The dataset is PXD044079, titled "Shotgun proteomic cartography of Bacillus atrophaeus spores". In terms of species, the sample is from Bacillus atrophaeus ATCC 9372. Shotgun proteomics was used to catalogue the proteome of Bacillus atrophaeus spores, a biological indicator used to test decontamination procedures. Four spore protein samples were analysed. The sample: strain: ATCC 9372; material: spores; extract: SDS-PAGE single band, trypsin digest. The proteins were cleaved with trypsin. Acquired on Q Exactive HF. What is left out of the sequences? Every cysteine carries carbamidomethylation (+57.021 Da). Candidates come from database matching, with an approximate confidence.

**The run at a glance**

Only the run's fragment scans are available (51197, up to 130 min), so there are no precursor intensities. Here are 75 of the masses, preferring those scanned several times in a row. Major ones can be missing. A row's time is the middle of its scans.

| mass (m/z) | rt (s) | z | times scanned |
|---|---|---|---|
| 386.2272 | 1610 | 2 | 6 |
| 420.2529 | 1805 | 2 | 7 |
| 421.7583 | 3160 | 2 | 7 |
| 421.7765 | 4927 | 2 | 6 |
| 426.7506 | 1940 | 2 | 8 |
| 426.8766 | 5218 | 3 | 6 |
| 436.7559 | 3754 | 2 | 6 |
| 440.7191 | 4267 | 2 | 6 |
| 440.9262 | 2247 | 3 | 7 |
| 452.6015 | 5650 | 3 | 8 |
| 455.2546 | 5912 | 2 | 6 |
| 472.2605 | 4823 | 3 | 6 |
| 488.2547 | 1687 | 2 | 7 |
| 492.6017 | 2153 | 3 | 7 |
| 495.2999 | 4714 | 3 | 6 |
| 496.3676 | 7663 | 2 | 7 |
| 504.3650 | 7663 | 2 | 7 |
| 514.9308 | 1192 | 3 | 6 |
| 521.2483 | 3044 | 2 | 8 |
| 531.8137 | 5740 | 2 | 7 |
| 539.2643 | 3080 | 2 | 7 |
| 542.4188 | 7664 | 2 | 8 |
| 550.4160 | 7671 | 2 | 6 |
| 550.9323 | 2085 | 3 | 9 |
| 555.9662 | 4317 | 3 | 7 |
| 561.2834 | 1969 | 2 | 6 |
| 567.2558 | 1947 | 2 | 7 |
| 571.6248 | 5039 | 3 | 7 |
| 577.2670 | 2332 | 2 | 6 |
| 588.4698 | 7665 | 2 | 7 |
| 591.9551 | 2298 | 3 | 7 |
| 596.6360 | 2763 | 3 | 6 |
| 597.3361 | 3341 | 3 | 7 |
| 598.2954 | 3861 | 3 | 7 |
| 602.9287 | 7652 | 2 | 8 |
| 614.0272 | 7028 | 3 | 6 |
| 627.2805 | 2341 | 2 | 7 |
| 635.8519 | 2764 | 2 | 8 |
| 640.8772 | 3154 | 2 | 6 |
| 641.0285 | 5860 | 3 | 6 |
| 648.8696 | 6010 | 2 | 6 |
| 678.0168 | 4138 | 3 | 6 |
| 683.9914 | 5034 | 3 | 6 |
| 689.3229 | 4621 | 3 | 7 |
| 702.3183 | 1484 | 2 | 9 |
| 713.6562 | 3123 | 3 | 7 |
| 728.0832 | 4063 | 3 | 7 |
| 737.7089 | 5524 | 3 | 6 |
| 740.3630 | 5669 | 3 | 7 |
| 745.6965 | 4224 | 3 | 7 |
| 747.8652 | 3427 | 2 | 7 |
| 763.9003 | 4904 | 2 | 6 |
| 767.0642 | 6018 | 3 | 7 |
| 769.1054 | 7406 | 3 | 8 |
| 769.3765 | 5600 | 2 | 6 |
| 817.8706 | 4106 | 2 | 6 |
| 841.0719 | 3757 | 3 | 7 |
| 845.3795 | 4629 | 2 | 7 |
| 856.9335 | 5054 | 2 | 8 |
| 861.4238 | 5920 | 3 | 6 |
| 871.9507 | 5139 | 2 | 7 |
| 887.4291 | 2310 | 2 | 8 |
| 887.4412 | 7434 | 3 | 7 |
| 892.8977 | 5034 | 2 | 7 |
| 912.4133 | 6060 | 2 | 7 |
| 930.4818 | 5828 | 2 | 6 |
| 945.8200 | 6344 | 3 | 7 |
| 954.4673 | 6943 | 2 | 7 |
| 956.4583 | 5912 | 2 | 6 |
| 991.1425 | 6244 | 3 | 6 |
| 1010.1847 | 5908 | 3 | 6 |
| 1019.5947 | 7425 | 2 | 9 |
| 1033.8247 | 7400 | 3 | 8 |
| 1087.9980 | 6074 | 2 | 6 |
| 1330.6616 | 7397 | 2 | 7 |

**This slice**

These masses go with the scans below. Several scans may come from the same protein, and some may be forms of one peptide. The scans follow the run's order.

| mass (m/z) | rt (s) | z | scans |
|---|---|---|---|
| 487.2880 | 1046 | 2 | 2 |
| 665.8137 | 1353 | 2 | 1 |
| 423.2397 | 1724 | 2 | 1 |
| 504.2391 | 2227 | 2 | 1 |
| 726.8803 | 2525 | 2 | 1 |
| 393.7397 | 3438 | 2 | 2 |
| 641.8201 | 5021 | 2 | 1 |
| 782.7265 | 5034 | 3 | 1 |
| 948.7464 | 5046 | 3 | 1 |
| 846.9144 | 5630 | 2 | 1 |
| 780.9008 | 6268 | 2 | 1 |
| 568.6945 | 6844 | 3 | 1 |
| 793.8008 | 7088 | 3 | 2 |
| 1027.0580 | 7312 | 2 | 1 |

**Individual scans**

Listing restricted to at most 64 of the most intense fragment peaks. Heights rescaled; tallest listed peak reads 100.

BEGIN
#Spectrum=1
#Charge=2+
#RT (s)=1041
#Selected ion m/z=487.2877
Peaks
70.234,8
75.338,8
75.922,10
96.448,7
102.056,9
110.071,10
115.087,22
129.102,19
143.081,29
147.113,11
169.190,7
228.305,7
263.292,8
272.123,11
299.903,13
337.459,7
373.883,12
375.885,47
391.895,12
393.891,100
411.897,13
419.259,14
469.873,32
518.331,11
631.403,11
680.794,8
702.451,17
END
Best candidate: AAEALVSGKK, near certain, 99%
Fragment ions:
m/z 102.06: imm(E)
m/z 115.09: a2
m/z 129.10: y1-H2O
m/z 143.08: b2
m/z 147.11: y1
m/z 272.12: b3
m/z 419.26: y4
m/z 518.33: y5
m/z 631.40: y6
m/z 702.45: y7

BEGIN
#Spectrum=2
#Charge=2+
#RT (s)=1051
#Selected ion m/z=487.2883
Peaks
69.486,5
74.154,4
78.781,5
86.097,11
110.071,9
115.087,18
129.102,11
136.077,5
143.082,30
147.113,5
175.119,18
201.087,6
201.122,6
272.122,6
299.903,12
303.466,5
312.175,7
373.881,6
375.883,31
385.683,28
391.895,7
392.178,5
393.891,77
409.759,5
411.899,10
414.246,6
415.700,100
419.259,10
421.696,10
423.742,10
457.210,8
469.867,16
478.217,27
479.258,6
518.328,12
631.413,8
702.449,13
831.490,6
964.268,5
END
The same precursor as scan 1 and at about the same time. The peaks in common include that scan's b2, b3, y1, y4, y5, y6 and y7.
Best candidate: AAEALVSGKK, near certain, 99%
Fragment ions:
m/z 86.10: imm(L/I)
m/z 115.09: a2
m/z 129.10: y1-H2O
m/z 143.08: b2
m/z 147.11: y1
m/z 272.12: b3
m/z 419.26: y4
m/z 518.33: y5
m/z 631.41: y6
m/z 702.45: y7
m/z 831.49: y8

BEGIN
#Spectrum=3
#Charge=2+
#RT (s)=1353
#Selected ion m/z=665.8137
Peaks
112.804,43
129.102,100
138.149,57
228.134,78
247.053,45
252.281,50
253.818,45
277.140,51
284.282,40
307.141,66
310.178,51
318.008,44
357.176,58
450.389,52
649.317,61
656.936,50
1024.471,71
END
Best candidate: RKDDAYQFCK, toss-up, 60%; else something unlisted, toss-up, 40%
Fragment ions:
m/z 129.10: y1-H2O
m/z 307.14: y2
m/z 1024.47: b8

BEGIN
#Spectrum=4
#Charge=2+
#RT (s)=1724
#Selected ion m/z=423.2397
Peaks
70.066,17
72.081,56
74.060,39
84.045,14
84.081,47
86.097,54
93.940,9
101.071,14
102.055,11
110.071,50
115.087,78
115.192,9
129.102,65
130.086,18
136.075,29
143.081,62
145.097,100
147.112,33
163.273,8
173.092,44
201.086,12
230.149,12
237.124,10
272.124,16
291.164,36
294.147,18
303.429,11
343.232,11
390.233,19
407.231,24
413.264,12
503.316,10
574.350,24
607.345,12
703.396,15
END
Relative to scan 1, the neutral mass is about 128.10 Da lighter. The peaks in common include scan 1's b2, b3 and y1. Moved by the same mass: scan 1's y4 to 291.16 (y3 here), y5 to 390.23 (y4 here), y6 to 503.32 (y5 here), y7 to 574.35 (y6 here).
Best candidate: AAEALVSGK, near certain, 99%
Fragment ions:
m/z 72.08: imm(V)
m/z 84.05: imm(E-H2O)
m/z 84.08: imm(K-NH3)
m/z 86.10: imm(L/I)
m/z 102.06: imm(E)
m/z 115.09: a2
m/z 129.10: y1-H2O
m/z 130.09: y1-NH3
m/z 143.08: b2
m/z 147.11: y1
m/z 173.09: internal AE-CO
m/z 201.09: internal AE
m/z 272.12: b3
m/z 291.16: y3
m/z 390.23: y4
m/z 503.32: y5
m/z 574.35: y6
m/z 703.40: y7

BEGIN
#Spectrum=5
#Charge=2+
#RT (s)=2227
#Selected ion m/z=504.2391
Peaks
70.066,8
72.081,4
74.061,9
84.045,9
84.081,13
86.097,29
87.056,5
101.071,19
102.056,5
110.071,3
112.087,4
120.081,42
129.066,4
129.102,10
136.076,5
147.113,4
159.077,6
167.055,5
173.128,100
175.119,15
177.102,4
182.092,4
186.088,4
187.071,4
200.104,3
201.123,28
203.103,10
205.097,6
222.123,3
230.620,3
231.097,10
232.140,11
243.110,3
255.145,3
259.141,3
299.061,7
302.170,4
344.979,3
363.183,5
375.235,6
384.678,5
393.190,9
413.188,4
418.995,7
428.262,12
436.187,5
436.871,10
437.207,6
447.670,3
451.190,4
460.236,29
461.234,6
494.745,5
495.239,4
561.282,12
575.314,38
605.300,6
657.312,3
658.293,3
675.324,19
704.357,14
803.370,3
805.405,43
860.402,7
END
Best candidate: FGQNTPMGR, very likely, 90%
Fragment ions:
m/z 70.07: imm(P)
m/z 74.06: imm(T)
m/z 84.05: imm(Q-NH3)
m/z 87.06: imm(N)
m/z 101.07: imm(Q)
m/z 112.09: imm(R-NH3)
m/z 120.08: imm(F)
m/z 175.12: y1
m/z 177.10: a2
m/z 205.10: b2
m/z 230.62: y4²⁺
m/z 232.14: y2
m/z 363.18: y3
m/z 393.19: y7-H2O²⁺
m/z 460.24: y4
m/z 495.24: precursor-H2O²⁺
m/z 561.28: y5
m/z 657.31: y6-H2O
m/z 658.29: y6-NH3
m/z 675.32: y6
m/z 860.40: y8

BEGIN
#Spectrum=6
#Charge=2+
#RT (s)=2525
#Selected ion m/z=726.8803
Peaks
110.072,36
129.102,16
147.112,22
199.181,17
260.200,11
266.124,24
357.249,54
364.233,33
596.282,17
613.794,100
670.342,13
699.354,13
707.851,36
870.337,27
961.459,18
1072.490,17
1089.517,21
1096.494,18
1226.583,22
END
Best candidate: IIHQEESMQPLK, near certain, 99%
Fragment ions:
m/z 110.07: imm(H)
m/z 129.10: y1-H2O
m/z 147.11: y1
m/z 199.18: a2
m/z 260.20: y2
m/z 266.12: internal HQ
m/z 357.25: y3
m/z 364.23: b3
m/z 613.79: y10²⁺
m/z 670.34: y11²⁺
m/z 961.46: y8
m/z 1072.49: y9-NH3
m/z 1089.52: y9
m/z 1096.49: b9
m/z 1226.58: y10

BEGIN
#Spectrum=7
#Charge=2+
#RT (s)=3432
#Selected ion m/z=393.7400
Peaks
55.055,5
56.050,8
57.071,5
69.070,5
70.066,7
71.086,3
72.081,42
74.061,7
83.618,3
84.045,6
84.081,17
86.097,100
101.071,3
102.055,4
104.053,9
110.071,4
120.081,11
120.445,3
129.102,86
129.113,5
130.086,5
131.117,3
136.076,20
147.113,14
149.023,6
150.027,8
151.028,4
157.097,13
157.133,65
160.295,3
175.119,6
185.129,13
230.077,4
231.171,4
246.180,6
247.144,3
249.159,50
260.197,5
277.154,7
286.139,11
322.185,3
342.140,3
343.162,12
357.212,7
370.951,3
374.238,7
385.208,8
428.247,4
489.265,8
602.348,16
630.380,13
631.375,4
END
Best candidate: AIIDNLK, near certain, 99%
Fragment ions:
m/z 84.08: imm(K-NH3)
m/z 86.10: imm(L/I)
m/z 129.10: y1-H2O
m/z 130.09: y1-NH3
m/z 147.11: y1
m/z 157.13: a2
m/z 185.13: b2
m/z 260.20: y2
m/z 343.16: internal IDN
m/z 357.21: y3-NH3
m/z 374.24: y3
m/z 489.27: y4
m/z 602.35: y5

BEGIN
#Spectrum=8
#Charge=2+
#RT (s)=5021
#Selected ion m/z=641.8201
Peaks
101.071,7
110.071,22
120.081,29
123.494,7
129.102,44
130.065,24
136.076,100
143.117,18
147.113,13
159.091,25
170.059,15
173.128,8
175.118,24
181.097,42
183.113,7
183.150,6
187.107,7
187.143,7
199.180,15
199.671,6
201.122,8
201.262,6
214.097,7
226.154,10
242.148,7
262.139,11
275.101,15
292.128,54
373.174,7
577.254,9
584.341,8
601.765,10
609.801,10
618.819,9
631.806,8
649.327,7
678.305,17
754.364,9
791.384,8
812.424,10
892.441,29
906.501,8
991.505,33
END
Best candidate: YQVTITWEDK, near certain, 99%
Fragment ions:
m/z 101.07: imm(Q)
m/z 129.10: y1-H2O
m/z 136.08: imm(Y)
m/z 147.11: y1
m/z 159.09: imm(W)
m/z 173.13: internal VT-CO
m/z 183.11: internal VT-H2O
m/z 201.12: internal VT
m/z 262.14: y2
m/z 275.10: b2-NH3
m/z 292.13: b2
m/z 373.17: y3-H2O
m/z 577.25: y4
m/z 678.31: y5
m/z 791.38: y6
m/z 892.44: b7
m/z 991.51: y8

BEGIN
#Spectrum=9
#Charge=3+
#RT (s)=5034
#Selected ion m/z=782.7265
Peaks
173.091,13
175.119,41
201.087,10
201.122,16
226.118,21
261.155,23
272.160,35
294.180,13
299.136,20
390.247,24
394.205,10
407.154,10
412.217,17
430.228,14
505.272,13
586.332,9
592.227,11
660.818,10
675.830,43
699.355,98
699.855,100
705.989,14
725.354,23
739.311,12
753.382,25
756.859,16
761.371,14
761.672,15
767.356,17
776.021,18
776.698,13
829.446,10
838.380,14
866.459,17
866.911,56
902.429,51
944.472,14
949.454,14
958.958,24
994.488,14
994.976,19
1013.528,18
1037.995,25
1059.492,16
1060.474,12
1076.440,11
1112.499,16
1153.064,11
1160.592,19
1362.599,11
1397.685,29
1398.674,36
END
Best candidate: TGISALAGYDPQIDDRSPEVNK, near certain, 99%
Fragment ions:
m/z 261.16: y2
m/z 272.16: b3
m/z 407.15: internal AGYD
m/z 412.22: b5-H2O
m/z 430.23: b5
m/z 699.36: y12²⁺
m/z 699.86: y12²⁺+i
m/z 725.35: internal PQIDDR
m/z 756.86: y13²⁺
m/z 829.45: y7
m/z 838.38: y14²⁺
m/z 866.91: y15²⁺
m/z 902.43: y16²⁺
m/z 944.47: y8
m/z 949.45: b10
m/z 958.96: y17²⁺
m/z 994.49: y18²⁺
m/z 1038.00: y19²⁺
m/z 1059.49: y9
m/z 1397.69: y12

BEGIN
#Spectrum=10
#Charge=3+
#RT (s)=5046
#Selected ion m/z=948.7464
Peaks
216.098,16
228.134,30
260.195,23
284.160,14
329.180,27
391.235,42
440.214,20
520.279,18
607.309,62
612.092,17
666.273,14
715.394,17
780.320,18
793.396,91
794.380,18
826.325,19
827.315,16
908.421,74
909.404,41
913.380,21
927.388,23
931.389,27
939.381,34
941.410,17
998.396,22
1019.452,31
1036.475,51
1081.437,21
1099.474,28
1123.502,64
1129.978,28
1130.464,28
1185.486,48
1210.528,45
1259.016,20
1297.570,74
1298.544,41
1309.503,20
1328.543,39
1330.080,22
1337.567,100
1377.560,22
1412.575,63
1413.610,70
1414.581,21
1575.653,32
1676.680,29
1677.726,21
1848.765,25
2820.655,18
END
Best candidate: AVGTEQSGEHTATYDSSSQDWSEMLK, near certain, 99%
Fragment ions:
m/z 216.10: internal QS
m/z 228.13: b3
m/z 260.20: y2
m/z 329.18: b4
m/z 391.24: y3
m/z 440.21: b5-H2O
m/z 520.28: y4
m/z 607.31: y5
m/z 793.40: y6
m/z 908.42: y7
m/z 1019.45: y8-NH3
m/z 1036.48: y8
m/z 1123.50: y9
m/z 1129.98: y20²⁺
m/z 1185.49: y21-NH3²⁺
m/z 1210.53: y10
m/z 1297.57: y11
m/z 1328.54: y24-H2O²⁺
m/z 1337.57: y24²⁺
m/z 1412.58: y12
m/z 1575.65: y13
m/z 1676.68: y14
m/z 1848.77: y16

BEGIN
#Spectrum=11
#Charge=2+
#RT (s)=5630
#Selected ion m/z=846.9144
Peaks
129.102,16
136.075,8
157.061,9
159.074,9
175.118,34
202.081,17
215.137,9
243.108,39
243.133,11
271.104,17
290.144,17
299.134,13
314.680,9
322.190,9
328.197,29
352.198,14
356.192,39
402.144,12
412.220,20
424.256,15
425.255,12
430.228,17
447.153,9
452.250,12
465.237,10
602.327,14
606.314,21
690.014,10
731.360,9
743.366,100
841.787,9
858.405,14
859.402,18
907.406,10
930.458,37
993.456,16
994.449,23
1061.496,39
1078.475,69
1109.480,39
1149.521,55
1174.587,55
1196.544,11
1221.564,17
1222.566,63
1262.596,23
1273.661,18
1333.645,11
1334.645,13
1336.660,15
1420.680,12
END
Best candidate: TGISALAGYDPQIDDR at M+1, near certain, 99%
Fragment ions:
m/z 136.08: imm(Y)
m/z 159.07: b2
m/z 175.12: y1
m/z 290.14: y2
m/z 412.22: b5-H2O
m/z 430.23: b5
m/z 743.37: y6
m/z 858.41: y7
m/z 859.40: y7+i
m/z 1078.48: y9
m/z 1149.52: y10
m/z 1174.59: b12
m/z 1262.60: y11
m/z 1333.65: y12
m/z 1334.65: y12+i
m/z 1420.68: y13

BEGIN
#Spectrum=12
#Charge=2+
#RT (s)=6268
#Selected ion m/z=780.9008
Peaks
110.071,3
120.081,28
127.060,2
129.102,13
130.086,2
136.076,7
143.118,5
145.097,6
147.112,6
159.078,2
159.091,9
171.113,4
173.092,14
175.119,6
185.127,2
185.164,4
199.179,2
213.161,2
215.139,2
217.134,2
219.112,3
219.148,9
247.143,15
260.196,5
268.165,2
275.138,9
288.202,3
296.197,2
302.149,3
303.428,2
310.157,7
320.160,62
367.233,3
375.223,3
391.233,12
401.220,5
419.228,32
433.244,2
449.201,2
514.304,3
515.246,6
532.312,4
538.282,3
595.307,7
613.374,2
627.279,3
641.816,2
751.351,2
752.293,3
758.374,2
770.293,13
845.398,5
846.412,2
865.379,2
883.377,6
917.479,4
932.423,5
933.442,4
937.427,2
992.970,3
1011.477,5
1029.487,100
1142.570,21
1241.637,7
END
Best candidate: TAFVIPSSYGYDLK, near certain, 99%
Fragment ions:
m/z 120.08: imm(F)
m/z 129.10: y1-H2O
m/z 130.09: y1-NH3
m/z 136.08: imm(Y)
m/z 145.10: a2
m/z 147.11: y1
m/z 173.09: b2
m/z 185.16: internal VI-CO
m/z 213.16: internal VI
m/z 219.11: internal AF
m/z 219.15: internal FV-CO
m/z 247.14: internal FV
m/z 260.20: y2
m/z 302.15: b3-H2O
m/z 320.16: b3
m/z 375.22: y3
m/z 391.23: a4
m/z 401.22: b4-H2O
m/z 419.23: b4
m/z 449.20: internal GYDL
m/z 514.30: b5-H2O
m/z 515.25: y9²⁺
m/z 532.31: b5
m/z 538.28: y4
m/z 595.31: y5
m/z 758.37: y6
m/z 845.40: y7
m/z 1011.48: y9-H2O
m/z 1029.49: y9
m/z 1142.57: y10
m/z 1241.64: y11

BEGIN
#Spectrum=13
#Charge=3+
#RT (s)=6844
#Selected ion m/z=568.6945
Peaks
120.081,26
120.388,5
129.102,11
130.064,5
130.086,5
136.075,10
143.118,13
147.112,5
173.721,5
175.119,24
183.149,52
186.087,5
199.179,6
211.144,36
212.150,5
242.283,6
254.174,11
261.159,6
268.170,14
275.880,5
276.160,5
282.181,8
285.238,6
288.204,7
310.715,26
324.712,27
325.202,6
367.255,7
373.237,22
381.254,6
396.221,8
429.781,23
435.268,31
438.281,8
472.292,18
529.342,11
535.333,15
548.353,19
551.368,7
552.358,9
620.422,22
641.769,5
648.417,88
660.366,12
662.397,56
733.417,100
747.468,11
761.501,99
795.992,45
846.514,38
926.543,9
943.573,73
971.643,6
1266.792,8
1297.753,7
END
Best candidate: LPARPILPLANLFLR, near certain, 99%
Fragment ions:
m/z 120.08: imm(F)
m/z 175.12: y1
m/z 183.15: a2
m/z 186.09: internal AN
m/z 211.14: b2
m/z 261.16: internal LF
m/z 268.17: b5²⁺
m/z 282.18: b3
m/z 288.20: y2
m/z 324.71: b6²⁺
m/z 381.25: b7²⁺
m/z 396.22: internal PLAN
m/z 429.78: b8²⁺
m/z 435.27: y3
m/z 438.28: b4
m/z 472.29: y8²⁺
m/z 535.33: b5
m/z 548.35: y4
m/z 620.42: a6
m/z 648.42: b6
m/z 662.40: y5
m/z 747.47: y13²⁺
m/z 761.50: b7
m/z 795.99: y14²⁺
m/z 846.51: y7
m/z 926.54: y8-NH3
m/z 943.57: y8
m/z 971.64: b9
m/z 1266.79: y11

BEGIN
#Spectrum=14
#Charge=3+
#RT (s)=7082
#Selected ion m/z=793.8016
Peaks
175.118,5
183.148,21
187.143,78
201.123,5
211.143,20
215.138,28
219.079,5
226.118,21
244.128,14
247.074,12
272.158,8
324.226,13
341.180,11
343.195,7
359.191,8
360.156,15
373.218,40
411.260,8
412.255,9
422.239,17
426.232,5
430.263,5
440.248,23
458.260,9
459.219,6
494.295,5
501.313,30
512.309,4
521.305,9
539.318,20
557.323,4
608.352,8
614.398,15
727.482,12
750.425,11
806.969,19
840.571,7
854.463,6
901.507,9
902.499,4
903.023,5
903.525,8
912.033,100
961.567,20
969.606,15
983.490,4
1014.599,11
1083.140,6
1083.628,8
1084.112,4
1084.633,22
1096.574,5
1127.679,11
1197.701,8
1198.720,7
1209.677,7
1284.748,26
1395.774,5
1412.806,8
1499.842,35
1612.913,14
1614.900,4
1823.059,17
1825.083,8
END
Best candidate: TLGSVVPILSQSIDELIIKPTR, near certain, 99%
Fragment ions:
m/z 175.12: y1
m/z 183.15: internal PI-CO
m/z 187.14: a2
m/z 201.12: internal LS
m/z 211.14: internal PI
m/z 215.14: b2
m/z 226.12: internal GSV-H2O
m/z 244.13: internal GSV
m/z 272.16: b3
m/z 324.23: internal PIL
m/z 341.18: b4-H2O
m/z 343.20: internal GSVV
m/z 359.19: b4
m/z 373.22: y3
m/z 411.26: internal PILS
m/z 430.26: a5
m/z 440.25: b5-H2O
m/z 458.26: b5
m/z 501.31: y4
m/z 539.32: b6-H2O
m/z 557.32: b6
m/z 614.40: y5
m/z 727.48: y6
m/z 750.43: y13²⁺
m/z 806.97: y14²⁺
m/z 840.57: y7
m/z 903.02: y16-H2O²⁺
m/z 903.53: y16-NH3²⁺
m/z 912.03: y16²⁺
m/z 961.57: y17²⁺
m/z 969.61: y8
m/z 1084.63: y9
m/z 1284.75: y11
m/z 1395.77: y12-NH3
m/z 1412.81: y12
m/z 1499.84: y13
m/z 1612.91: y14
m/z 1823.06: y16

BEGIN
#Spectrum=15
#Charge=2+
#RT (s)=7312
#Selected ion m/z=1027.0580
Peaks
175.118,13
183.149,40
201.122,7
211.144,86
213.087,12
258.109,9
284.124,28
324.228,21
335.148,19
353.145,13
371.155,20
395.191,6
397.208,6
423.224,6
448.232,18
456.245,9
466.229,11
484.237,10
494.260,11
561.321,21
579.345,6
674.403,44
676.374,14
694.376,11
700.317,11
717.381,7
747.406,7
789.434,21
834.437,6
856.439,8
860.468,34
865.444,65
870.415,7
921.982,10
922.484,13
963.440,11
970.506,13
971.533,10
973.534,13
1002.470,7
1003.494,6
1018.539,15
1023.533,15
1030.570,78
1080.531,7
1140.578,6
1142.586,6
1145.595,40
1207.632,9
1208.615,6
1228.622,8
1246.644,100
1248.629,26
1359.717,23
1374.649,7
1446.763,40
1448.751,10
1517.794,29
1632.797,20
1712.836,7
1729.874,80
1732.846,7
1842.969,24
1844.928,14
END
Best candidate: IPLPDASITDGLADILICR, near certain, 99%
Fragment ions:
m/z 175.12: y1
m/z 183.15: a2
m/z 201.12: internal SI
m/z 211.14: b2
m/z 213.09: internal PD
m/z 284.12: internal PDA
m/z 324.23: b3
m/z 335.15: y2
m/z 371.16: internal PDAS
m/z 397.21: internal LPDA
m/z 423.22: internal PLPD
m/z 448.23: y3
m/z 484.24: internal PDASI
m/z 494.26: internal PLPDA
m/z 561.32: y4
m/z 674.40: y5
m/z 676.37: b7-H2O
m/z 694.38: b7
m/z 789.43: y6
m/z 856.44: y16-H2O²⁺
m/z 860.47: y7
m/z 865.44: y16²⁺
m/z 921.98: y17²⁺
m/z 922.48: y17²⁺+i
m/z 970.51: y18²⁺
m/z 973.53: y8
m/z 1018.54: precursor-NH3²⁺
m/z 1023.53: b10
m/z 1030.57: y9
m/z 1145.60: y10
m/z 1228.62: y11-H2O
m/z 1246.64: y11
m/z 1359.72: y12
m/z 1446.76: y13
m/z 1517.79: y14
m/z 1632.80: y15
m/z 1712.84: y16-NH3
m/z 1729.87: y16
m/z 1842.97: y17

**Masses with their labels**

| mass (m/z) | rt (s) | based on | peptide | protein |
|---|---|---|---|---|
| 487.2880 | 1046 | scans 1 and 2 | AAEALVSGKK | Diacylglycerol kinase (A0ABN3ZDK4) |
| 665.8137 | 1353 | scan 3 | RKDDAYQFCK (uncertain) | Diacylglycerol kinase (A0ABN3ZDK4), if the peptide is right |
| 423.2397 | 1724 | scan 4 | AAEALVSGK | Diacylglycerol kinase (A0ABN3ZDK4) |
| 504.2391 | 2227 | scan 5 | FGQNTPMGR | - |
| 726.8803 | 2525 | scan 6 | IIHQEESMQPLK | Citrate synthase (A0ABN3ZFI8) |
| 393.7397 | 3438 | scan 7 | AIIDNLK | rbsK |
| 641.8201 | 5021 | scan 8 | YQVTITWEDK | DUF1510 domain-containing protein (A0ABM5LZ83) |
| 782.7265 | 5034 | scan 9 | TGISALAGYDPQIDDRSPEVNK | Citrate synthase (A0ABN3ZFI8) |
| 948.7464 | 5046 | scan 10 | AVGTEQSGEHTATYDSSSQDWSEMLK | DUF1510 domain-containing protein (A0ABM5LZ83) |
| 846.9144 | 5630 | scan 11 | TGISALAGYDPQIDDR at M+1 | Citrate synthase (A0ABN3ZFI8) |
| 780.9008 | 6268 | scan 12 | TAFVIPSSYGYDLK | Hydrolase (A0ABM5LYV6) |
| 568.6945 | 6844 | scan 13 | LPARPILPLANLFLR | Hydrolase (A0ABM5LYV6) |
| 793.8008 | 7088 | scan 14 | TLGSVVPILSQSIDELIIKPTR | Diacylglycerol kinase (A0ABN3ZDK4) |
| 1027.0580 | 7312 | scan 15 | IPLPDASITDGLADILICR | Diacylglycerol kinase (A0ABN3ZDK4) |

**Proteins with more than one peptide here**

- Scans 1, 2, 4, 14 and 15: 4 peptides of Diacylglycerol kinase (BATR1942_10310, A0ABN3ZDK4). These scans cover residues 22-43, 111-120 and 207-225 of its 300 residues. Scan 3 may belong here too.
- Scans 6, 9 and 11: 3 peptides of Citrate synthase (BATR1942_10375, A0ABN3ZFI8). These scans cover residues 101-122 and 142-153 of its 372 residues.
- Scans 8 and 10: 2 peptides of DUF1510 domain-containing protein (BATR1942_11365, A0ABM5LZ83). These scans cover residues 146-171 and 211-220 of its 232 residues.
- Scans 12 and 13: 2 peptides of Hydrolase (BATR1942_10110, A0ABM5LYV6). These scans cover residues 87-100 and 233-247 of its 332 residues.